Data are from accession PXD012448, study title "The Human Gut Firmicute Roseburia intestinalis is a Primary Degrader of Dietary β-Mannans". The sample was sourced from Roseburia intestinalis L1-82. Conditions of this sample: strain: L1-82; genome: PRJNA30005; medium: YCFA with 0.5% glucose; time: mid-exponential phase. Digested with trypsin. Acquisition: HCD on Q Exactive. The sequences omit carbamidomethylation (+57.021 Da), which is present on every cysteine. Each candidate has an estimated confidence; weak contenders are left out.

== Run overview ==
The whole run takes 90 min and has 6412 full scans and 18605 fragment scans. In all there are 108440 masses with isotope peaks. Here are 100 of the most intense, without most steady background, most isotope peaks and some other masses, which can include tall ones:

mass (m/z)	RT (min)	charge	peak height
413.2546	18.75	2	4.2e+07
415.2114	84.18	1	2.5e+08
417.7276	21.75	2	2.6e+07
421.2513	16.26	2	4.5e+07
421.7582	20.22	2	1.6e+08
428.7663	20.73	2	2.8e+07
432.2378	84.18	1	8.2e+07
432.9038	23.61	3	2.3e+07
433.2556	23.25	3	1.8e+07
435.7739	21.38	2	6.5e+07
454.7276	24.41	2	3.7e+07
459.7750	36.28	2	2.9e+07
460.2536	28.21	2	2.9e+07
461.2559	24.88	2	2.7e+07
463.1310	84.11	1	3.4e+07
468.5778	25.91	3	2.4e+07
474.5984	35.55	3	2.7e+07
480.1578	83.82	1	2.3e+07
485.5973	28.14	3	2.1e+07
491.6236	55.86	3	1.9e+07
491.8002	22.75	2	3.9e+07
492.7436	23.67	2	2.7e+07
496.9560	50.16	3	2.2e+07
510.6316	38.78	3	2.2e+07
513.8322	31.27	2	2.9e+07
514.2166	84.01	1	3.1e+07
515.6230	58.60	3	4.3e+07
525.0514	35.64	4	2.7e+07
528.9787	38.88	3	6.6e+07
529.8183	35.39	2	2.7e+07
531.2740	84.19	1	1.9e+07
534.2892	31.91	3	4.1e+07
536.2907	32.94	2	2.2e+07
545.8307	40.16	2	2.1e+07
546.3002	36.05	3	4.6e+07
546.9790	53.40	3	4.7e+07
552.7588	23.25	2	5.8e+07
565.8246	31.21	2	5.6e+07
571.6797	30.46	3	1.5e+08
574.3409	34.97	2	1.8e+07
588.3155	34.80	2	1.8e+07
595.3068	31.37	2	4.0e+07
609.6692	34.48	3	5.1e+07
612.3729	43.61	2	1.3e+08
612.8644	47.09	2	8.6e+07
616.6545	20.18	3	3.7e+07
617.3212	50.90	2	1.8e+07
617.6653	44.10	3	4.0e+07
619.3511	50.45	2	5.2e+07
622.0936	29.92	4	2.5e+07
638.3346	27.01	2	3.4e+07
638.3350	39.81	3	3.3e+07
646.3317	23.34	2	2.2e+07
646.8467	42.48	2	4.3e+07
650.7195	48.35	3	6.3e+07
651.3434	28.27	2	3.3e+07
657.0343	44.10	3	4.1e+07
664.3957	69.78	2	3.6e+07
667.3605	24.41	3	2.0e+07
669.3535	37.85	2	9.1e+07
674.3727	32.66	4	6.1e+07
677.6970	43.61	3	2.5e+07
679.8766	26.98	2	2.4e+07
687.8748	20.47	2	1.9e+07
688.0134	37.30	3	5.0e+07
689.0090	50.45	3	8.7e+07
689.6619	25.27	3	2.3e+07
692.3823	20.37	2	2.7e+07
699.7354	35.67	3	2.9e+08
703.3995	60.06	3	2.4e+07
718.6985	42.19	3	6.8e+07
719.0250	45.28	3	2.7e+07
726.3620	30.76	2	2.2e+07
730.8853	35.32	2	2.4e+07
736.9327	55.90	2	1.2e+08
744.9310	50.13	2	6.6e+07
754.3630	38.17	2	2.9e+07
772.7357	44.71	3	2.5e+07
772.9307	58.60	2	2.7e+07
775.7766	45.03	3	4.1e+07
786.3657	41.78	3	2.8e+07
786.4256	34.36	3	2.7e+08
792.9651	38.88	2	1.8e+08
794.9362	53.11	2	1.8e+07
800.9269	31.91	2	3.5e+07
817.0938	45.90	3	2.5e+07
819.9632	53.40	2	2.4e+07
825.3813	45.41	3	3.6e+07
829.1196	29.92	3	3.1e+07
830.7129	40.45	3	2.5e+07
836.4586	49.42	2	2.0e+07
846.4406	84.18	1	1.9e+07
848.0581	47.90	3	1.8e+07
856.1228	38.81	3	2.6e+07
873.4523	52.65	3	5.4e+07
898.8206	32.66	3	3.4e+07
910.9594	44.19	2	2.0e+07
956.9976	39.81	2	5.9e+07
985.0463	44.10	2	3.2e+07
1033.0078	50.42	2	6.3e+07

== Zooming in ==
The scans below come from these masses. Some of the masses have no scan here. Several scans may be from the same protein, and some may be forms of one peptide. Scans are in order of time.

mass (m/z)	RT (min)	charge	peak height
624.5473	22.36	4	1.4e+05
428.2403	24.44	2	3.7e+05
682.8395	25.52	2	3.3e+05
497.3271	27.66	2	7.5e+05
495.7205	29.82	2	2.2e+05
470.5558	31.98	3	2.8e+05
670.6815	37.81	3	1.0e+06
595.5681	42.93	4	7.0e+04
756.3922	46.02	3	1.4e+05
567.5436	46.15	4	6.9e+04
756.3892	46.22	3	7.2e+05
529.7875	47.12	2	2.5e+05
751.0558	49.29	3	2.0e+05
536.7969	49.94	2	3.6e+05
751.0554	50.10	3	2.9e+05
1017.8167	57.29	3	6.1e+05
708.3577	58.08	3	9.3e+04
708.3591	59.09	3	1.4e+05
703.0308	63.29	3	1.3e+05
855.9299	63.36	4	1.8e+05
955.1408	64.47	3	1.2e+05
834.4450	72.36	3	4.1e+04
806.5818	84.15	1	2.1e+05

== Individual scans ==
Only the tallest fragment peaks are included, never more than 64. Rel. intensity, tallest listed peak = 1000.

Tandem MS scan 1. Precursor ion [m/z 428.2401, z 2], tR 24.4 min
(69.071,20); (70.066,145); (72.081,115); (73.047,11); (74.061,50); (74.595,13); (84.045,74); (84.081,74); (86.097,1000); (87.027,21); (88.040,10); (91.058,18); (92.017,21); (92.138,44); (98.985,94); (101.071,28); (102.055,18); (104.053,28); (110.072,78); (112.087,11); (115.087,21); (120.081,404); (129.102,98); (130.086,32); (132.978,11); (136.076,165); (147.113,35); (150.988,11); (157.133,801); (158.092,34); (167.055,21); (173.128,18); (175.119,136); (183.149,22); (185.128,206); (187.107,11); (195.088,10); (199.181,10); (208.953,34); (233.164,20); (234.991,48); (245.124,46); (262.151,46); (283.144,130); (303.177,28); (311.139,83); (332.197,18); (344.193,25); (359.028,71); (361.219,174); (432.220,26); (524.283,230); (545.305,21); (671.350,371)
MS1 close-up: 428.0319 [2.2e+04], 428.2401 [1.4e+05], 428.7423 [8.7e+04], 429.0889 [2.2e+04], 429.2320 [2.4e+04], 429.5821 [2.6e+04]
First choice: AIFYVSR
Certainty: firm, 99%
Source protein: PD-(D/E)XK nuclease family transposase (RIL182_01510, C7GHI6)
Marked peaks: Imm-V (72.081) | Imm-L/I (86.097) | Imm-R-NH3 (112.087) | Imm-F (120.081) | Imm-Y (136.076) | a2 (157.133) | y1-NH3 (158.092) | y1 (175.119) | b2 (185.128) | int. VS (187.107) | y2-NH3 (245.124) | y2 (262.151) | int. FY-CO (283.144) | int. FY (311.139) | b3 (332.197) | y3-NH3 (344.193) | y3 (361.219) | y4 (524.283) | y5 (671.350)

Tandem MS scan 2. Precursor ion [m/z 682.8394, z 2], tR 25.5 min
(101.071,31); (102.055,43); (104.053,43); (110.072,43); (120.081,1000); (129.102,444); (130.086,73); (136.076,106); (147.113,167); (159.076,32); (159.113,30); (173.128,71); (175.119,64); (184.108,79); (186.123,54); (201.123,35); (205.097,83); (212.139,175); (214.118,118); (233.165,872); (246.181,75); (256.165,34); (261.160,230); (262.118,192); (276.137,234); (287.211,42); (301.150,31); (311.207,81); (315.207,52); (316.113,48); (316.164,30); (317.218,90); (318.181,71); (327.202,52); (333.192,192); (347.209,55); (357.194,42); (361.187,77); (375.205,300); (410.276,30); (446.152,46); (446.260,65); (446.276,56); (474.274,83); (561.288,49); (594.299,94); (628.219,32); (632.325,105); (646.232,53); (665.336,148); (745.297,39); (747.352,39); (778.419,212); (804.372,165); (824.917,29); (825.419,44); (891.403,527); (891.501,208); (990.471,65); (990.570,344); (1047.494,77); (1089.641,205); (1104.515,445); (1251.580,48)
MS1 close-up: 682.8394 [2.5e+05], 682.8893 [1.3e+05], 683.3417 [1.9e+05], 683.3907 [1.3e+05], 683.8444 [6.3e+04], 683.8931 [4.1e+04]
First choice: LFGGVSGDADEAVK
Certainty: firm, 99%
Source protein: Dinitrogenase iron-molybdenum cofactor (RIL182_00263, C7G9W7)
Marked peaks: Imm-E (102.055) | Imm-F (120.081) | y1-H2O (129.102) | y1-NH3 (130.086) | y1 (147.113) | int. FG (205.097) | int. GGV (214.118) | a2 (233.165) | y2 (246.181) | b2 (261.160) | int. FGG (262.118) | int. GGVS (301.150) | int. ADE (316.113) | y3 (317.218) | b3 (318.181) | a4 (347.209) | b4-H2O (357.194) | int. FGGV (361.187) | b4 (375.205) | y4 (446.260) | a5 (446.276) | b5 (474.274) | y5 (561.288) | y6 (632.325) | y7 (747.352) | y8 (804.372) | y9 (891.403) | y10 (990.471) | y11 (1047.494) | y12 (1104.515) | y13 (1251.580)
Likely co-fragmented peptide: M(+15.99)KVVILAGGFGTR (2+), giving y1 (175.119) | b2 (276.137) | y6 (594.299) | y7 (665.336) | y8 (778.419) | y9 (891.501) | y10 (990.570) | y11 (1089.641)

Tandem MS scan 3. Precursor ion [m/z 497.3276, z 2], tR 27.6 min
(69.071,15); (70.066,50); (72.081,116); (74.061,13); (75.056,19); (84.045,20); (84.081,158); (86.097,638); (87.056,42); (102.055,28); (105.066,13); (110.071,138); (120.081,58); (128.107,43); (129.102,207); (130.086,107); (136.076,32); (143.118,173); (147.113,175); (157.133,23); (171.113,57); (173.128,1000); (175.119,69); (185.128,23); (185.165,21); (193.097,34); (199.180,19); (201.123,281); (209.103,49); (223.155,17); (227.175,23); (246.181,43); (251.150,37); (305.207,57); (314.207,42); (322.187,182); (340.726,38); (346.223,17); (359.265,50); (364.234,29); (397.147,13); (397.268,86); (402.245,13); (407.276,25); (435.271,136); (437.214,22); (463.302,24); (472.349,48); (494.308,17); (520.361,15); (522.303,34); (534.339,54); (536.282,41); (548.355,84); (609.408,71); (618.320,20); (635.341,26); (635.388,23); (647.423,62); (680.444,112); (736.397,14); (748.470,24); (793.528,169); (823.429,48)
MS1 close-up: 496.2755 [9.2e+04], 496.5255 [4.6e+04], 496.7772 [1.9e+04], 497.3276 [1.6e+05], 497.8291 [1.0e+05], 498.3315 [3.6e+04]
First choice: SILAHILVK
Certainty: firm, 99%
Source protein: PD-(D/E)XK nuclease family transposase (RIL182_01510, C7GHI6)
Marked peaks: Imm-V (72.081) | Imm-K-NH3 (84.081) | Imm-L/I (86.097) | Imm-H (110.071) | y1-H2O (129.102) | y1-NH3 (130.086) | y1 (147.113) | int. LA-CO (157.133) | a2 (173.128) | int. LA (185.128) | int. IL-CO (199.180) | b2 (201.123) | int. AH (209.103) | int. HI-CO (223.155) | int. IL (227.175) | y2 (246.181) | int. HI (251.150) | y5++ (305.207) | b3 (314.207) | int. LAH (322.187) | y6++ (340.726) | y3 (359.265) | int. HIL (364.234) | y7++ (397.268) | int. ILAH (435.271) | int. HILV (463.302) | y4 (472.349) | a5 (494.308) | b5 (522.303) | y5 (609.408) | b6 (635.388) | y6 (680.444) | b7 (748.470) | y7 (793.528)
Likely co-fragmented peptide: GISTVVFDR (2+), giving b2 (171.113) | y1 (175.119) | y3 (437.214) | y4 (536.282) | y6 (736.397) | y7 (823.429)

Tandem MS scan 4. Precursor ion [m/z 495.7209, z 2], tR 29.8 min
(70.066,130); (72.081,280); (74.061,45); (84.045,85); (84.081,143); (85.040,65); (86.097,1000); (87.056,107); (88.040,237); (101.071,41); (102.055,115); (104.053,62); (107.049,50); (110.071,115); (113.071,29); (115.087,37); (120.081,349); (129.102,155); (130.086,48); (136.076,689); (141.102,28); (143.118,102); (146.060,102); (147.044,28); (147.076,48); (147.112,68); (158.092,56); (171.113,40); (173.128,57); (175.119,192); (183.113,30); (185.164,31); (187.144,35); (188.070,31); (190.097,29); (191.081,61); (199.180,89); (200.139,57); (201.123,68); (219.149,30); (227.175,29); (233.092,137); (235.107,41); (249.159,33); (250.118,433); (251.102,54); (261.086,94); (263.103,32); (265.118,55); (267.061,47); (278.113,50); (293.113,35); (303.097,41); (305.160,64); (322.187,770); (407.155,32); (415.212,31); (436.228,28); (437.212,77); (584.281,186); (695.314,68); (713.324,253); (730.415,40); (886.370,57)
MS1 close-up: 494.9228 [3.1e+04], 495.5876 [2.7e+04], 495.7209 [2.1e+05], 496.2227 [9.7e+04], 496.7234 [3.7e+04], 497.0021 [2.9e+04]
First choice: NYEFDFR
Certainty: firm, 99%
Source protein: choloylglycine hydrolase (cbh_2, A0AAQ2Z8E9)
Marked peaks: Imm-E-H2O (84.045) | a1 (87.056) | Imm-D (88.040) | Imm-E (102.055) | Imm-F (120.081) | Imm-Y (136.076) | y1-NH3 (158.092) | y1 (175.119) | int. FD-CO (235.107) | a2 (250.118) | b2-NH3 (261.086) | int. FD (263.103) | int. YE-CO (265.118) | b2 (278.113) | int. YE (293.113) | y2-NH3 (305.160) | y2 (322.187) | b3 (407.155) | y3 (437.212) | y4 (584.281) | y5-H2O (695.314) | y5 (713.324)

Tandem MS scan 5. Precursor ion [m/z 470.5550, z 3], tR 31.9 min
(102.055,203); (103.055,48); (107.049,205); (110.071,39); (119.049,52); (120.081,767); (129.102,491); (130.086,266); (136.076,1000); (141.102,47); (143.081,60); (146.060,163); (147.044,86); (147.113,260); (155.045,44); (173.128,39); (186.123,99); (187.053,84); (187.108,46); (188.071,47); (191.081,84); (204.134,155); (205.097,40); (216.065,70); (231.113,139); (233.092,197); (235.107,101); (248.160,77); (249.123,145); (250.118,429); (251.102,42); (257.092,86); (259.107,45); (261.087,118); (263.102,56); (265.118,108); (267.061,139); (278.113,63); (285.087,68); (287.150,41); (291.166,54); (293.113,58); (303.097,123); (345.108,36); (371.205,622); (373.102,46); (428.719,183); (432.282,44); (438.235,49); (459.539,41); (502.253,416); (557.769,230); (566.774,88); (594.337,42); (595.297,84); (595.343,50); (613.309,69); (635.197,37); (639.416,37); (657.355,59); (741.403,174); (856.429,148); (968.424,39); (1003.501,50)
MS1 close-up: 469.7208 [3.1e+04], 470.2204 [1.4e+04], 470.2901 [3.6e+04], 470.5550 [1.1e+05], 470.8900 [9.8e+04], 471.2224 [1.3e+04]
Against scan 4, the neutral mass is about 419.22 Da heavier. The peaks in common include scan 4's b2. Shifted by that mass: scan 4's y1 to 594.337 (y5 here), y2 to 741.403 (y6 here), y3 to 856.429 (y7 here), y4 to 1003.501 (y8 here).
First choice: NYEFDFRFSGK
Certainty: firm, 99%
Source protein: choloylglycine hydrolase (cbh_2, A0AAQ2Z8E9)
Marked peaks: Imm-E (102.055) | Imm-F (120.081) | y1-H2O (129.102) | y1-NH3 (130.086) | Imm-Y (136.076) | y1 (147.113) | y2-H2O (186.123) | y2-NH3 (187.108) | y2 (204.134) | int. FS (235.107) | a2 (250.118) | b2-NH3 (261.087) | int. FD (263.102) | int. YE-CO (265.118) | b2 (278.113) | y3 (291.166) | int. YE (293.113) | y6++ (371.205) | y7++ (428.719) | y4 (438.235) | y8++ (502.253) | y9-H2O++ (557.769) | y9++ (566.774) | y5 (594.337) | y6 (741.403) | y7 (856.429) | y8 (1003.501)

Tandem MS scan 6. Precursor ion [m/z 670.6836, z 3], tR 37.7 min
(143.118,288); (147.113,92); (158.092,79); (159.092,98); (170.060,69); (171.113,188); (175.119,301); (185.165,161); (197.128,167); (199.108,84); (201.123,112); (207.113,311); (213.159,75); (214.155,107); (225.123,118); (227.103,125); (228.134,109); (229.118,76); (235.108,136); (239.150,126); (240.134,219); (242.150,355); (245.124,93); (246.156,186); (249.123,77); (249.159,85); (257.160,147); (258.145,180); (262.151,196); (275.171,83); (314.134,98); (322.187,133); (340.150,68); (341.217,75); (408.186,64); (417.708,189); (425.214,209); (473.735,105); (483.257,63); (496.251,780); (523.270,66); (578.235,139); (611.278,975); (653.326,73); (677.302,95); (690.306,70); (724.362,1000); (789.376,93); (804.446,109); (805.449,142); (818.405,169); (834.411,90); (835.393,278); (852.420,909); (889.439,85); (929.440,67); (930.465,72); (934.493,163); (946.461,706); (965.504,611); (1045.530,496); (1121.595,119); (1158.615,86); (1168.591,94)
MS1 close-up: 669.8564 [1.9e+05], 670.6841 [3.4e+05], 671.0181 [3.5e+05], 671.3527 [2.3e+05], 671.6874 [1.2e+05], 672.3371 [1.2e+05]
First choice: KQPESTFAGVLQLDAYSR
Certainty: firm, 99%
Source protein: choloylglycine hydrolase (cbh_2, A0AAQ2Z8E9)
Marked peaks: y1-NH3 (158.092) | y1 (175.119) | int. VL-CO (185.165) | int. PE-CO (199.108) | int. LD-CO (201.123) | int. AY-CO (207.113) | int. VL (213.159) | int. LQ-CO (214.155) | int. PE (227.103) | int. AGV (228.134) | int. LD (229.118) | int. AY (235.108) | b2-H2O (239.150) | b2-NH3 (240.134) | int. LQ (242.150) | y2-NH3 (245.124) | int. TF (249.123) | b2 (257.160) | y2 (262.151) | int. PES (314.134) | int. VLQ (341.217) | y3-NH3 (408.186) | y7-H2O++ (417.708) | y3 (425.214) | b9++ (473.735) | b4 (483.257) | y4 (496.251) | b10++ (523.270) | y5 (611.278) | b6-H2O (653.326) | y6 (724.362) | b7 (818.405) | y7-H2O (834.411) | y7-NH3 (835.393) | y7 (852.420) | b8 (889.439) | b9-NH3 (929.440) | b9 (946.461) | y8 (965.504) | b10 (1045.530) | y10 (1121.595) | b11 (1158.615)

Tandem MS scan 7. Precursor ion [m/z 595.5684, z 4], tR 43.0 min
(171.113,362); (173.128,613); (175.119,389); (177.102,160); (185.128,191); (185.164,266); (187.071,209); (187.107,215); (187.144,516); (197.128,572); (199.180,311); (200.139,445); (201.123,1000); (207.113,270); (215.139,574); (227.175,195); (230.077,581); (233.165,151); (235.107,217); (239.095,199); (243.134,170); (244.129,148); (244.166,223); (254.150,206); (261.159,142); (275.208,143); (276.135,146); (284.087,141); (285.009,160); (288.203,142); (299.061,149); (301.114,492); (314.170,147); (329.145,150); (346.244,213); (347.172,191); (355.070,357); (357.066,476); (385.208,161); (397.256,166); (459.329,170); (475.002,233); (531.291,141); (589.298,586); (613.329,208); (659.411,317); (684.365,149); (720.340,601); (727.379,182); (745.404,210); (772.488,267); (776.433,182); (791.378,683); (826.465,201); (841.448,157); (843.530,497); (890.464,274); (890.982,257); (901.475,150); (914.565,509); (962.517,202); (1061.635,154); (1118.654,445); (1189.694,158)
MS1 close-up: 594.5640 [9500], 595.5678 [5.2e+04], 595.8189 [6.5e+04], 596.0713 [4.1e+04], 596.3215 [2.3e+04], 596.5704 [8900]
First choice: KM(+15.99)LAEMAVNDAAGFAALAEIAKK
Certainty: firm, 98%
Source protein: Large ribosomal subunit protein bL20 (rplT, C7GFZ9)
Marked peaks: y2 (275.208) | b2 (276.135) | int. NDA (301.114) | int. LAE (314.170) | int. VND (329.145) | y3 (346.244) | int. AAGF (347.172) | int. ALAE (385.208) | y4 (459.329) | b5 (589.298) | y6 (659.411) | b6 (720.340) | b7-CH4SO (727.379) | y15++ (745.404) | y7 (772.488) | b7 (791.378) | y8 (843.530) | y9 (914.565) | y10 (1061.635) | y11 (1118.654) | y12 (1189.694)

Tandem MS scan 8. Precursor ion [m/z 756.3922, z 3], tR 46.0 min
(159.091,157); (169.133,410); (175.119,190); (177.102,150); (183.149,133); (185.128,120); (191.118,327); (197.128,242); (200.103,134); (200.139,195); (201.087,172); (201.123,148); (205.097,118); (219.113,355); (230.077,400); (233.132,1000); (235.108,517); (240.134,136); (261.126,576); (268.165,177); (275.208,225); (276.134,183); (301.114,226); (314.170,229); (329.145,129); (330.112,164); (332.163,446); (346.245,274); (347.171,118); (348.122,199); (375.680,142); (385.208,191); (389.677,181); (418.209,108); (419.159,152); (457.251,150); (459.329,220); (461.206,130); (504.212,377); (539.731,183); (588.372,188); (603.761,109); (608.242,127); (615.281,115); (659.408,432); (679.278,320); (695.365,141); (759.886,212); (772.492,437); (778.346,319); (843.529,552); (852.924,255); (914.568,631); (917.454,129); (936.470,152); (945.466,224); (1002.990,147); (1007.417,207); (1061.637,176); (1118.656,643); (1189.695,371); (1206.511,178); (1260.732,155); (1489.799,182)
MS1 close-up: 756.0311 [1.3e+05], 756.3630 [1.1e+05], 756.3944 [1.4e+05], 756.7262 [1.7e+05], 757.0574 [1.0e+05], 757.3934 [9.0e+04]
Compared with scan 7, the neutral mass is about 112.09 Da lighter. The peaks in common include that scan's y4, y6, y7, y8, y9, y10, y11 and y12. Shifted by that mass: that scan's b6 to 608.242 (b5 here), b7 to 679.278 (b6 here).
First choice: M(+15.99)LAEM(+15.99)AVNDAAGFAALAEIAKK
Certainty: good, 90%
Source protein: Large ribosomal subunit protein bL20 (rplT, C7GFZ9)
Marked peaks: int. GF-CO (177.102) | int. LA (185.128) | int. FA-CO (191.118) | b2-CH4SO (197.128) | int. AAG (200.103) | int. AK (200.139) | int. AE (201.087) | int. GF (205.097) | int. FA (219.113) | int. ND (230.077) | a2 (233.132) | b2 (261.126) | b3-CH4SO (268.165) | y2 (275.208) | int. AGF (276.134) | int. NDA (301.114) | int. LAE (314.170) | int. VND (329.145) | int. AEM(+15.99)-H2O (330.112) | b3 (332.163) | y3 (346.245) | int. AAGF (347.171) | int. AEM(+15.99) (348.122) | int. ALAE (385.208) | int. AEM(+15.99)A (419.159) | y4 (459.329) | b4 (461.206) | y5 (588.372) | b5 (608.242) | b6-CH4SO (615.281) | y6 (659.408) | b6 (679.278) | y7 (772.492) | b7 (778.346) | y8 (843.529) | y9 (914.568) | b9 (1007.417) | y10 (1061.637) | y11 (1118.656) | y12 (1189.695) | b12 (1206.511) | y13 (1260.732) | y15 (1489.799)

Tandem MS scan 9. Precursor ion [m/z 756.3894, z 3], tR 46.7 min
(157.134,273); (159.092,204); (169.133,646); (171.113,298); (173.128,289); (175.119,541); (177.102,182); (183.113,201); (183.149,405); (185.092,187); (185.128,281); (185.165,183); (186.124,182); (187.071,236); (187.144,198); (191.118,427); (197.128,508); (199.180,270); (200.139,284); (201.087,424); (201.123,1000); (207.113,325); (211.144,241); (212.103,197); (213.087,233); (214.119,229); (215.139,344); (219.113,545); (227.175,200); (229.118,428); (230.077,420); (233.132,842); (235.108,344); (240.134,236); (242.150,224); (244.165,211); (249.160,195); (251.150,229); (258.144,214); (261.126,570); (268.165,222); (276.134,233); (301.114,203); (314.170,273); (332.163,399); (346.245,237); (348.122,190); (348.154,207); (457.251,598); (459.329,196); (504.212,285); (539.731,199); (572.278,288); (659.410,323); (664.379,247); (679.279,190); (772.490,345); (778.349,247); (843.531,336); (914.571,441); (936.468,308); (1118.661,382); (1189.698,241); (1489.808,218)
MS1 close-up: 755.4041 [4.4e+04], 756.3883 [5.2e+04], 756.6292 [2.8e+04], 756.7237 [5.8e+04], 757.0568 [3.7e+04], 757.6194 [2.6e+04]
Same precursor as scan 8. Recurring here: that scan's y4, y6, y7, y8, y9, y11, y12 and y15.
First choice: M(+15.99)LAEM(+15.99)AVNDAAGFAALAEIAKK
Certainty: firm, 99%
Source protein: Large ribosomal subunit protein bL20 (rplT, C7GFZ9)
Marked peaks: b2-CH4SO (197.128) | a2 (233.132) | b2 (261.126) | b3-CH4SO (268.165) | int. AGF (276.134) | int. NDA (301.114) | int. LAE (314.170) | b3 (332.163) | y3 (346.245) | int. AEM(+15.99) (348.122) | y4 (459.329) | y6 (659.410) | b6 (679.279) | y7 (772.490) | b7 (778.349) | y8 (843.531) | y9 (914.571) | y11 (1118.661) | y12 (1189.698) | y15 (1489.808)

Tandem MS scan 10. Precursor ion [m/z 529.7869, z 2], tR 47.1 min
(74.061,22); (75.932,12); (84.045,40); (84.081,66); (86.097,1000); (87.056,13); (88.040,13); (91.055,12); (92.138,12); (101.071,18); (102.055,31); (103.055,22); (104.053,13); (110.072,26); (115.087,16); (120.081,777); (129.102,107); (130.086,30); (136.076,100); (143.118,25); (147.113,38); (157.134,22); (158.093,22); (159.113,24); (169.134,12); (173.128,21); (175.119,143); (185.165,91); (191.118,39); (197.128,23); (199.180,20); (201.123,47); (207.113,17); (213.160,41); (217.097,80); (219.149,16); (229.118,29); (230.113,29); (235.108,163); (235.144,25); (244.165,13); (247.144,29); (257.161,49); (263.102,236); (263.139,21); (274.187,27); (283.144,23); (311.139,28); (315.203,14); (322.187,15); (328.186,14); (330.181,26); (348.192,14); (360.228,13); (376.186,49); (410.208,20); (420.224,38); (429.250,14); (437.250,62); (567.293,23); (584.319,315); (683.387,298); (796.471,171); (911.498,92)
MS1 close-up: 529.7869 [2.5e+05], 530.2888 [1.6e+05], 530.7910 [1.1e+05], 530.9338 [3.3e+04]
First choice: FDIVFYVR
Certainty: firm, 99%
Source protein: a variant or close relative of PD-(D/E)XK nuclease family transposase (RIL182_01510, C7GHI6)
Marked peaks: Imm-L/I (86.097) | Imm-D (88.040) | Imm-F (120.081) | Imm-Y (136.076) | y1-NH3 (158.093) | y1 (175.119) | int. IV-CO (185.165) | int. DI-CO (201.123) | int. IV (213.160) | int. VF-CO (219.149) | int. DI (229.118) | a2 (235.108) | int. YV-CO (235.144) | int. VF (247.144) | y2-NH3 (257.161) | b2 (263.102) | int. YV (263.139) | y2 (274.187) | int. FY-CO (283.144) | int. FY (311.139) | int. DIV (328.186) | a3 (348.192) | int. IVF (360.228) | b3 (376.186) | int. VFY (410.208) | y3-NH3 (420.224) | y3 (437.250) | y4-NH3 (567.293) | y4 (584.319) | y5 (683.387) | y6 (796.471) | y7 (911.498)

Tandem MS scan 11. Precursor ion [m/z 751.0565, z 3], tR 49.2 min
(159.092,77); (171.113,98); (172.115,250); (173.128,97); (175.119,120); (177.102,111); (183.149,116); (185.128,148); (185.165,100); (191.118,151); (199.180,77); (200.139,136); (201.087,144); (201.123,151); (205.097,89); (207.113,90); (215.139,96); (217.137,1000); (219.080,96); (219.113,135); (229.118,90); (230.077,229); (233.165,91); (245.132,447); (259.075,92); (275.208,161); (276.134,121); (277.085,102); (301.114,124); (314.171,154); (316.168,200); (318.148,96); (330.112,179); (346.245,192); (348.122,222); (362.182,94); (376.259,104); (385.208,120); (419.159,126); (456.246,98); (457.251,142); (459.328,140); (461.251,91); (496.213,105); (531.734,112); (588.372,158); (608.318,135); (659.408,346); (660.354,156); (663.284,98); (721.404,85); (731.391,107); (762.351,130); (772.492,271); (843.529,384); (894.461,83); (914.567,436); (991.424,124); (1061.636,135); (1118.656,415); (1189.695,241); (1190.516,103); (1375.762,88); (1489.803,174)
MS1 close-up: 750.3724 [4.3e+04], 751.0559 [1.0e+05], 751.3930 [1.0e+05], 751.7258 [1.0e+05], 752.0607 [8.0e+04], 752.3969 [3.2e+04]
Compared with scan 9, the neutral mass is about 16.00 Da lighter. Shared peaks include that scan's y4, y6, y7, y8, y9, y11, y12 and y15. Moved by the same mass: that scan's b2 to 245.132, b3 to 316.168, b6 to 663.284, b7 to 762.351.
First choice: MLAEM(+15.99)AVNDAAGFAALAEIAKK
Certainty: firm, 99%
Source protein: Large ribosomal subunit protein bL20 (rplT, C7GFZ9)
Marked peaks: int. AV (171.113) | int. GF-CO (177.102) | int. LA (185.128) | int. FA-CO (191.118) | int. AK (200.139) | int. AE (201.087) | int. GF (205.097) | a2 (217.137) | int. M(+15.99)A (219.080) | int. FA (219.113) | int. ND (230.077) | b2 (245.132) | int. EM(+15.99)-H2O (259.075) | y2 (275.208) | int. AGF (276.134) | int. EM(+15.99) (277.085) | int. NDA (301.114) | int. LAE (314.171) | b3 (316.168) | int. M(+15.99)AV (318.148) | int. AEM(+15.99)-H2O (330.112) | y3 (346.245) | int. AEM(+15.99) (348.122) | int. ALAE (385.208) | int. AEM(+15.99)A (419.159) | y4 (459.328) | y5 (588.372) | y6 (659.408) | b6 (663.284) | b7 (762.351) | y7 (772.492) | y8 (843.529) | y9 (914.567) | b9 (991.424) | y10 (1061.636) | y11 (1118.656) | y12 (1189.695) | b12 (1190.516) | y14 (1375.762) | y15 (1489.803)

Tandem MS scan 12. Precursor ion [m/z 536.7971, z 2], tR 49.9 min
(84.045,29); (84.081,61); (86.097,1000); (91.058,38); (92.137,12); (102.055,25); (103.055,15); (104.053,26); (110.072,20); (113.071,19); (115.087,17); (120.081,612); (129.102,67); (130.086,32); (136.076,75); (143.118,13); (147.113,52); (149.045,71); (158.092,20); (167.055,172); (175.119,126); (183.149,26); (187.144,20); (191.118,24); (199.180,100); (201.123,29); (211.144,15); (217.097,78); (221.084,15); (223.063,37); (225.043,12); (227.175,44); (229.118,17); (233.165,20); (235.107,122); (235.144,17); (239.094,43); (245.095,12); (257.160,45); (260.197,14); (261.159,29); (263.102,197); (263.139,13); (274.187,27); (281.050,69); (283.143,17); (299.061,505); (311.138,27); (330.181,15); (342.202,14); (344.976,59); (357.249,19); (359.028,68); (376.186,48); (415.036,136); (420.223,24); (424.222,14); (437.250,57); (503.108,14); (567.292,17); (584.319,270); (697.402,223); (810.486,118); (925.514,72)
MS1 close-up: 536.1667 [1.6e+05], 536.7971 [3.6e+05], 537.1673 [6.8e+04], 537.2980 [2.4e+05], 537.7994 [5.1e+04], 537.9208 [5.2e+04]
First choice: FDIIFYVR
Certainty: firm, 99%
Source protein: PD-(D/E)XK nuclease family transposase (RIL182_01510, C7GHI6)
Marked peaks: Imm-L/I (86.097) | Imm-F (120.081) | Imm-Y (136.076) | y1-NH3 (158.092) | y1 (175.119) | int. II-CO (199.180) | int. DI-CO (201.123) | int. II (227.175) | int. DI (229.118) | int. IF-CO (233.165) | a2 (235.107) | int. YV-CO (235.144) | b2-H2O (245.095) | y2-NH3 (257.160) | int. IF (261.159) | b2 (263.102) | int. YV (263.139) | y2 (274.187) | int. FY-CO (283.143) | int. FY (311.138) | int. DII (342.202) | b3 (376.186) | y3-NH3 (420.223) | int. IFY (424.222) | y3 (437.250) | y4-NH3 (567.292) | y4 (584.319) | y5 (697.402) | y6 (810.486) | y7 (925.514)

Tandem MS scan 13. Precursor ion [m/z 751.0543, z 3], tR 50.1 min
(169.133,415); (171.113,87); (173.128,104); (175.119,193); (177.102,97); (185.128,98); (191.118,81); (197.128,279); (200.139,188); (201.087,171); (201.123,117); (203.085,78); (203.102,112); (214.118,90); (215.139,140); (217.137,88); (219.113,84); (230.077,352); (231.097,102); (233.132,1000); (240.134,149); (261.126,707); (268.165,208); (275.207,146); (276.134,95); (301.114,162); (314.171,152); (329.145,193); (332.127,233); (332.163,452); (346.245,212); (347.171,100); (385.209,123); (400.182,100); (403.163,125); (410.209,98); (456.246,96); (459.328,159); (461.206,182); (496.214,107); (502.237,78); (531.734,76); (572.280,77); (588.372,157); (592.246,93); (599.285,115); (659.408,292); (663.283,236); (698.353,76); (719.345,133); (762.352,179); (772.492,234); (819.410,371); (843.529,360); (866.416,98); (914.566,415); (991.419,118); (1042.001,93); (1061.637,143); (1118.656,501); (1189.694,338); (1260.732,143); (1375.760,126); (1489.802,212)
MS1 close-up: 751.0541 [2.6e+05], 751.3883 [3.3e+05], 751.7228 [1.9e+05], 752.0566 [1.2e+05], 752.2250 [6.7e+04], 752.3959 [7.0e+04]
The same precursor as scan 11. A modification may sit on another residue here, which would move the fragments between the two sites. Shared peaks include scan 11's y7, y8, y9, y10, y11, y12, y14 and y15.
First choice: M(+15.99)LAEMAVNDAAGFAALAEIAKK
Certainty: firm, 99%
Source protein: Large ribosomal subunit protein bL20 (rplT, C7GFZ9)
Marked peaks: int. AV (171.113) | int. LA (185.128) | int. FA-CO (191.118) | b2-CH4SO (197.128) | int. AK (200.139) | int. AE (201.087) | int. MA (203.085) | int. VN (214.118) | int. FA (219.113) | int. ND (230.077) | a2 (233.132) | b2 (261.126) | b3-CH4SO (268.165) | y2 (275.207) | int. AGF (276.134) | int. NDA (301.114) | int. LAE (314.171) | int. VND (329.145) | int. AEM (332.127) | b3 (332.163) | y3 (346.245) | int. AAGF (347.171) | int. ALAE (385.209) | int. AVND (400.182) | int. AEMA (403.163) | y4 (459.328) | b4 (461.206) | y5 (588.372) | b5 (592.246) | b6-CH4SO (599.285) | y6 (659.408) | b6 (663.283) | b7-CH4SO (698.353) | b7 (762.352) | y7 (772.492) | y8 (843.529) | y9 (914.566) | b9 (991.419) | y10 (1061.637) | y11 (1118.656) | y12 (1189.694) | y13 (1260.732) | y14 (1375.760) | y15 (1489.802)

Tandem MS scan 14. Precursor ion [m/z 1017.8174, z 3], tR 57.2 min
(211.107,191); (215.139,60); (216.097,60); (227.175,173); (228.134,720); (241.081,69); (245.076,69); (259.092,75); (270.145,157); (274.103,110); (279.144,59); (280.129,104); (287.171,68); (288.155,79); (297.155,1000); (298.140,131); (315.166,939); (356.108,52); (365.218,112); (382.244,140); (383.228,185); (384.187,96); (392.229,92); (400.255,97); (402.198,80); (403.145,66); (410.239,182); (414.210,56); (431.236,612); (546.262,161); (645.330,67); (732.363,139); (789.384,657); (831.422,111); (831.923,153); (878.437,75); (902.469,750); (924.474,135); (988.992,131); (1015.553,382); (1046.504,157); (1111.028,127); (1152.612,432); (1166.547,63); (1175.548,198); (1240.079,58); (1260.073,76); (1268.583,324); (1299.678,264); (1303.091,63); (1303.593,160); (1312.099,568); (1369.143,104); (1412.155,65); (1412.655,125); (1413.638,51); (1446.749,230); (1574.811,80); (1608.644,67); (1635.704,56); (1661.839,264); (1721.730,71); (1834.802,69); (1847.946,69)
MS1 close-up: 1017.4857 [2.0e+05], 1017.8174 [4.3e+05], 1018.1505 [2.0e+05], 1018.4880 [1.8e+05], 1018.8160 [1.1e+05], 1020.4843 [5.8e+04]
First choice: LNSISGEEEDESVSQFFHILGSVDQQR at M+1
Certainty: firm, 99%
Source protein: choloylglycine hydrolase (cbh_2, A0AAQ2Z8E9)
Marked peaks: b2-NH3 (211.107) | int. SQ (216.097) | int. IL (227.175) | b2 (228.134) | int. EE-H2O (241.081) | int. ED (245.076) | int. EE (259.092) | int. SIS-H2O (270.145) | int. SGE (274.103) | a3 (287.171) | int. SIS (288.155) | b3-H2O (297.155) | b3-NH3 (298.140) | b3 (315.166) | int. NSIS (402.198) | int. SGEE (403.145) | b4-H2O (410.239) | y3-NH3 (414.210) | y3 (431.236) | y4 (546.262) | y5 (645.330) | y6 (732.363) | y7 (789.384) | y14++ (831.422) | y14++ iso1 (831.923) | y8 (902.469) | y16++ (924.474) | y17++ (988.992) | y9 (1015.553) | y18++ (1046.504) | y19++ (1111.028) | y10 (1152.612) | y20-H2O++ (1166.547) | y20++ (1175.548) | y21++ (1240.079) | y22-NH3++ (1260.073) | y22++ (1268.583) | y11 (1299.678) | y23-H2O++ (1303.091) | y23-NH3++ (1303.593) | y23++ (1312.099) | y25++ (1412.155) | y25++ iso1 (1412.655) | y12 (1446.749) | y13 (1574.811) | y14 (1661.839) | y16 (1847.946)

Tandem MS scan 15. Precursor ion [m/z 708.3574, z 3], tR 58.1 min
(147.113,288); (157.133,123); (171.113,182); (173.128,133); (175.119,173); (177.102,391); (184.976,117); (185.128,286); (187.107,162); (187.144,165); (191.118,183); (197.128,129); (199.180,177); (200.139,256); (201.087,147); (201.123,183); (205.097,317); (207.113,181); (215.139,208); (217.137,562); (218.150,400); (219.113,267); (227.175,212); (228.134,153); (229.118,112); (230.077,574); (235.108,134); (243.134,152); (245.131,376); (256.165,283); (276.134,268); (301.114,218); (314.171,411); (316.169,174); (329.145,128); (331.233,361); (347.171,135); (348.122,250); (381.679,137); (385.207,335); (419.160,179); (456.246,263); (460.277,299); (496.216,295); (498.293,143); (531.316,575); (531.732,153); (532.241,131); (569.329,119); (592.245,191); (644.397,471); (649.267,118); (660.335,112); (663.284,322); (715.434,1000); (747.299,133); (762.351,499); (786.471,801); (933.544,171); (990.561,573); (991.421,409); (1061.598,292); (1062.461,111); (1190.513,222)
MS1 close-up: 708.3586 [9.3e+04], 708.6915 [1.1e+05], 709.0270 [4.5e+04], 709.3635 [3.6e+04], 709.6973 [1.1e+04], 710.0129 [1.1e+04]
Against scan 13, this peptide measures about 128.09 Da lighter. Recurring here: scan 13's b5, b6, b7 and b9. Moved by the same mass: that scan's y2 to 147.113 (y1 here), y3 to 218.150 (y2 here), y4 to 331.233 (y3 here), y5 to 460.277 (y4 here), y6 to 531.316 (y5 here).
First choice: MLAEM(+15.99)AVNDAAGFAALAEIAK
Certainty: firm, 99%
Source protein: Large ribosomal subunit protein bL20 (rplT, C7GFZ9)
Marked peaks: y1 (147.113) | int. LA-CO (157.133) | int. AV (171.113) | int. GF-CO (177.102) | int. LA (185.128) | int. FA-CO (191.118) | y2-H2O (200.139) | int. AE (201.087) | y2-NH3 (201.123) | int. GF (205.097) | int. EI-CO (215.139) | a2 (217.137) | y2 (218.150) | int. FA (219.113) | int. ND (230.077) | int. EI (243.134) | b2 (245.131) | int. AAL (256.165) | int. AGF (276.134) | int. NDA (301.114) | int. LAE (314.171) | b3 (316.169) | int. VND (329.145) | y3 (331.233) | int. AAGF (347.171) | int. AEM(+15.99) (348.122) | int. ALAE (385.207) | int. AEM(+15.99)A (419.160) | y4 (460.277) | y5 (531.316) | b5 (592.245) | y6 (644.397) | b6 (663.284) | y7 (715.434) | b7 (762.351) | y8 (786.471) | y9 (933.544) | y10 (990.561) | b9 (991.421) | y11 (1061.598) | b10 (1062.461) | b12 (1190.513)

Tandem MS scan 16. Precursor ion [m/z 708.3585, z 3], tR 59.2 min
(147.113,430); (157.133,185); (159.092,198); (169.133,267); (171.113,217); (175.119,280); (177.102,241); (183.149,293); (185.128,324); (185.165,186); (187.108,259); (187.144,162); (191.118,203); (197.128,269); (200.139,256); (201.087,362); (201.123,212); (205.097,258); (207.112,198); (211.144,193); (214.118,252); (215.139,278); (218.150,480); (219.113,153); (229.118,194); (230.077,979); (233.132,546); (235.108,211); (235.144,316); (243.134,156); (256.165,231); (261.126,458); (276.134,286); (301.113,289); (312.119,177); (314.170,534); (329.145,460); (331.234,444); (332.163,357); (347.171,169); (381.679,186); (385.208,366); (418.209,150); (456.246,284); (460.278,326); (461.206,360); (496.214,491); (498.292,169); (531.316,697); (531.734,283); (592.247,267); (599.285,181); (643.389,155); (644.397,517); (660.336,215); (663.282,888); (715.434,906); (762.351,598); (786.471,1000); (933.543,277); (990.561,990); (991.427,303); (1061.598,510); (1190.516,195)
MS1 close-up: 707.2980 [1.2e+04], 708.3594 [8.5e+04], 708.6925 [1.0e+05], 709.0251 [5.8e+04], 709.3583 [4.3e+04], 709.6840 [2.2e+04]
The same precursor as scan 15. A modification may sit on another residue here, which would move the fragments between the two sites. The peaks in common include scan 15's y4, y5, y6, y7, y8, y9, y10 and y11.
First choice: M(+15.99)LAEMAVNDAAGFAALAEIAK
Certainty: firm, 99%
Source protein: Large ribosomal subunit protein bL20 (rplT, C7GFZ9)
Marked peaks: y1 (147.113) | int. LA-CO (157.133) | int. AV (171.113) | int. GF-CO (177.102) | int. LA (185.128) | int. FA-CO (191.118) | b2-CH4SO (197.128) | y2-H2O (200.139) | int. AE (201.087) | y2-NH3 (201.123) | int. GF (205.097) | int. VN (214.118) | int. EI-CO (215.139) | y2 (218.150) | int. FA (219.113) | int. ND (230.077) | a2 (233.132) | int. EI (243.134) | int. AAL (256.165) | b2 (261.126) | int. AGF (276.134) | int. NDA (301.113) | int. LAE (314.170) | int. VND (329.145) | y3 (331.234) | b3 (332.163) | int. AAGF (347.171) | int. ALAE (385.208) | y4 (460.278) | b4 (461.206) | y5 (531.316) | b5 (592.247) | b6-CH4SO (599.285) | y6 (644.397) | b6 (663.282) | y7 (715.434) | b7 (762.351) | y8 (786.471) | y9 (933.543) | y10 (990.561) | b9 (991.427) | y11 (1061.598) | b12 (1190.516)

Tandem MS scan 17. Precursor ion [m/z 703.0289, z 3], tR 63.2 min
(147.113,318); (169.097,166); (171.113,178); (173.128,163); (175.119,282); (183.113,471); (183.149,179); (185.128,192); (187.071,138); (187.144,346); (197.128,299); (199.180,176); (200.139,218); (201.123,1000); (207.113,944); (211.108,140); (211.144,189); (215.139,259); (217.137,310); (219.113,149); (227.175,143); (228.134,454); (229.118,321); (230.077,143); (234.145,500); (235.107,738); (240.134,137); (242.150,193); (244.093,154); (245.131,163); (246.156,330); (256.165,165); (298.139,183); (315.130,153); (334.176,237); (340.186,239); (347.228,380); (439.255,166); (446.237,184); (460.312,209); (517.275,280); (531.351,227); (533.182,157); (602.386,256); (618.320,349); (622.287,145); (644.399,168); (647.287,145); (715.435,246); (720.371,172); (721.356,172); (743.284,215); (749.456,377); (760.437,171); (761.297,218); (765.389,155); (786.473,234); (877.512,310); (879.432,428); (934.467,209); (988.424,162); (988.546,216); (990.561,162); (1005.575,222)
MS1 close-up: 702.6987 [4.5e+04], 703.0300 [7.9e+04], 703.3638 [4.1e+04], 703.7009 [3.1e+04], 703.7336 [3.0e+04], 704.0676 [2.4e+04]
Relative to scan 15, this peptide measures about 15.99 Da lighter. Recurring here: that scan's b2, y1, y6, y7, y8 and y10. Moved by the same mass: scan 15's b6 to 647.287.
First choice: MLAEMAVNDAAGFAALAEIAK
Certainty: good, 90%
Source protein: Large ribosomal subunit protein bL20 (rplT, C7GFZ9)
Marked peaks: y1 (147.113) | y2-H2O (200.139) | y2-NH3 (201.123) | a2 (217.137) | b2 (245.131) | y6 (644.399) | b6 (647.287) | y7 (715.435) | y8 (786.473) | y10 (990.561)

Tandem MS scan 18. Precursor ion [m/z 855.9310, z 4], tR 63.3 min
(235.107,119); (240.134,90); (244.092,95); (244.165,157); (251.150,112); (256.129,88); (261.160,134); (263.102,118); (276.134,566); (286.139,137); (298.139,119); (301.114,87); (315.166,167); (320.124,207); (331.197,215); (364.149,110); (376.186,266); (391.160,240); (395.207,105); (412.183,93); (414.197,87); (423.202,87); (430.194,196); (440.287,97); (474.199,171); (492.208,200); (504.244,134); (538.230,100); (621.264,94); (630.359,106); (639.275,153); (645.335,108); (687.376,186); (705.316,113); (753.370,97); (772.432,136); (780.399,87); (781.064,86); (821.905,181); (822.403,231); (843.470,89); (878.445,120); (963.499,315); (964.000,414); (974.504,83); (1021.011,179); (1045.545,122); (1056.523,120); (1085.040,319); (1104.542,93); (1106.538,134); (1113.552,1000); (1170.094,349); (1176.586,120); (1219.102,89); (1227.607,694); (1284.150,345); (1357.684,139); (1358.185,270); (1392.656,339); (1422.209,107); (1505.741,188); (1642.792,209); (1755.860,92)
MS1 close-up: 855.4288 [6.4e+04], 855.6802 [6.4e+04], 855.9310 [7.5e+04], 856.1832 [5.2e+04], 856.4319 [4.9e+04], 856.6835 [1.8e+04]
First choice: unidentified

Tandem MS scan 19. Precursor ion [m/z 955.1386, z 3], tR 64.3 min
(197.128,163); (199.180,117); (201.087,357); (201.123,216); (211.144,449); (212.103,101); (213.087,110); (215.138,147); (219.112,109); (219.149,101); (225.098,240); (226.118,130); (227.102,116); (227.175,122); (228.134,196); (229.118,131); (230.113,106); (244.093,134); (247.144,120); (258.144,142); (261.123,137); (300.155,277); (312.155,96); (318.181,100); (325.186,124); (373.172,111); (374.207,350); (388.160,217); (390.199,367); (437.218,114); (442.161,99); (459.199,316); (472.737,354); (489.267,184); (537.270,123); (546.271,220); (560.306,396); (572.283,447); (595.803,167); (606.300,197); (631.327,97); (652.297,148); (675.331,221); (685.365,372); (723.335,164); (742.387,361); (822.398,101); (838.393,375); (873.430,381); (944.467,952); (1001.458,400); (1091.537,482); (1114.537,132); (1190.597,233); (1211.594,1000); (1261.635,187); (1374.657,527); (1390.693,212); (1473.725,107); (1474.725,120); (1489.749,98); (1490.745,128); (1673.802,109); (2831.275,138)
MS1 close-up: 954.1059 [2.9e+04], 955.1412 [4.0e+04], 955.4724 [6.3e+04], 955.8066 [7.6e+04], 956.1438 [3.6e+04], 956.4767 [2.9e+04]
First choice: SHYALIGMAFVAEVYPLYYDAVNEK
Certainty: firm, 99%
Source protein: choloylglycine hydrolase (cbh_2, A0AAQ2Z8E9)
Marked peaks: int. LI-CO (199.180) | int. AE (201.087) | int. EV-CO (201.123) | int. PL (211.144) | int. AF (219.112) | int. FV-CO (219.149) | b2 (225.098) | int. LI (227.175) | int. EV (229.118) | int. NE (244.093) | int. FV (247.144) | y2-H2O (258.144) | int. YP (261.123) | int. VAE (300.155) | int. AFV (318.181) | y3-NH3 (373.172) | int. YPL (374.207) | b3 (388.160) | y3 (390.199) | b8++ (437.218) | int. YYD (442.161) | b4 (459.199) | b9++ (472.737) | y4 (489.267) | b10-H2O++ (537.270) | b10++ (546.271) | y5 (560.306) | b5 (572.283) | b11++ (595.803) | y10++ (606.300) | b12++ (631.327) | int. PLYYD (652.297) | y6 (675.331) | b6 (685.365) | int. PLYYDA (723.335) | b7 (742.387) | y7 (838.393) | b8 (873.430) | b9 (944.467) | y8 (1001.458) | b10 (1091.537) | y9 (1114.537) | b11 (1190.597) | y10 (1211.594) | b12 (1261.635) | y11 (1374.657) | b13 (1390.693) | y12 (1473.725) | y12 iso1 (1474.725) | b14 (1489.749) | b14 iso1 (1490.745) | y14 (1673.802)

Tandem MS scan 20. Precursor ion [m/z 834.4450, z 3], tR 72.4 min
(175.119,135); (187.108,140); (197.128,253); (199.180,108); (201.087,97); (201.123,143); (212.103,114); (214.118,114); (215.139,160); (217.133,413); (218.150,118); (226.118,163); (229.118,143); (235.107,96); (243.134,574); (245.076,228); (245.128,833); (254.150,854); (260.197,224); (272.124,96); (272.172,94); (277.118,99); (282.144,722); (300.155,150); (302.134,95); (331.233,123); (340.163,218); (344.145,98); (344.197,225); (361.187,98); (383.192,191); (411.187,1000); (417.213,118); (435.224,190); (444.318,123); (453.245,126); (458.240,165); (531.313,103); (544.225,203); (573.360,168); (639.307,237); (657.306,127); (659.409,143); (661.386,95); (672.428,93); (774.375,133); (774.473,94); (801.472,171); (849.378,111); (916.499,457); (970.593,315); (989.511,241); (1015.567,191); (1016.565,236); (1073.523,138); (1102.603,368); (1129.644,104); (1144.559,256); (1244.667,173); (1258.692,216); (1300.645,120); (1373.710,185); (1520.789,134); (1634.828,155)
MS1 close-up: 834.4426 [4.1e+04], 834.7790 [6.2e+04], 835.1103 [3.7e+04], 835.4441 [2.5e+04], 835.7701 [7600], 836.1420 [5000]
First choice: IGYTPNQIADAVGVSVDEVEAIIK
Certainty: firm, 98%
Source protein: PD-(D/E)XK nuclease family transposase (RIL182_01510, C7GHI6)
Marked peaks: y2 (260.197) | int. IAD (300.155) | int. SVD (302.134) | int. PNQ (340.163) | int. VDE (344.145) | b4-H2O (417.213) | b4 (435.224) | y4 (444.318) | int. PNQI (453.245) | y5 (573.360) | int. PNQIAD (639.307) | y6 (672.428) | b7 (774.375) | y7 (801.472) | y8 (916.499) | y9 (1015.567) | y9 iso1 (1016.565) | b10 (1073.523) | y10 (1102.603) | b11 (1144.559) | y12 (1258.692) | b13 (1300.645)

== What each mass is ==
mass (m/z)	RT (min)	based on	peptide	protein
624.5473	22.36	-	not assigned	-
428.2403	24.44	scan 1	AIFYVSR	PD-(D/E)XK nuclease family transposase (C7GHI6)
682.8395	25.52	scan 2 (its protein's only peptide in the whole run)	LFGGVSGDADEAVK	Dinitrogenase iron-molybdenum cofactor (C7G9W7) (rests on one peptide)
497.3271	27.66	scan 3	SILAHILVK	PD-(D/E)XK nuclease family transposase (C7GHI6)
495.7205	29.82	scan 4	NYEFDFR	choloylglycine hydrolase (A0AAQ2Z8E9)
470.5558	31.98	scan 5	NYEFDFRFSGK	choloylglycine hydrolase (A0AAQ2Z8E9)
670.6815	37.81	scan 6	KQPESTFAGVLQLDAYSR	choloylglycine hydrolase (A0AAQ2Z8E9)
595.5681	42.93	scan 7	KM(+15.99)LAEMAVNDAAGFAALAEIAKK	rplT
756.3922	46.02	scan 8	M(+15.99)LAEM(+15.99)AVNDAAGFAALAEIAKK	rplT
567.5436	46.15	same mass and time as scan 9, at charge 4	M(+15.99)LAEM(+15.99)AVNDAAGFAALAEIAKK	rplT
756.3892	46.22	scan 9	M(+15.99)LAEM(+15.99)AVNDAAGFAALAEIAKK	rplT
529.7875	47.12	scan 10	FDIVFYVR	a variant or close relative of PD-(D/E)XK nuclease family transposase (C7GHI6)
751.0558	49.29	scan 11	MLAEM(+15.99)AVNDAAGFAALAEIAKK	rplT
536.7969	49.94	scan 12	FDIIFYVR	PD-(D/E)XK nuclease family transposase (C7GHI6)
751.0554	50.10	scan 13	M(+15.99)LAEMAVNDAAGFAALAEIAKK	rplT
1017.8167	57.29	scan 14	LNSISGEEEDESVSQFFHILGSVDQQR at M+1	choloylglycine hydrolase (A0AAQ2Z8E9)
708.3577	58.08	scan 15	MLAEM(+15.99)AVNDAAGFAALAEIAK	rplT
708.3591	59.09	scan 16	M(+15.99)LAEMAVNDAAGFAALAEIAK	rplT
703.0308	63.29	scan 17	MLAEMAVNDAAGFAALAEIAK	rplT
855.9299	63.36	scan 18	not assigned	-
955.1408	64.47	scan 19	SHYALIGMAFVAEVYPLYYDAVNEK	choloylglycine hydrolase (A0AAQ2Z8E9)
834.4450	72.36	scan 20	IGYTPNQIADAVGVSVDEVEAIIK	PD-(D/E)XK nuclease family transposase (C7GHI6)
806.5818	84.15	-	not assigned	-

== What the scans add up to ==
- Scans 1, 3, 10, 12 and 20: 5 peptides of PD-(D/E)XK nuclease family transposase (RIL182_01510, C7GHI6) or of its close relatives.
- Scans 4, 5, 6, 14 and 19: 5 peptides of choloylglycine hydrolase (cbh_2, A0AAQ2Z8E9). These scans cover residues 34-44, 47-71, 194-211 and 236-262 of its 329 residues.
- Scans 7, 8, 9, 11, 13, 15, 16 and 17: 3 peptides of Large ribosomal subunit protein bL20 (rplT, C7GFZ9). These scans cover residues 93-115 of its 118 residues.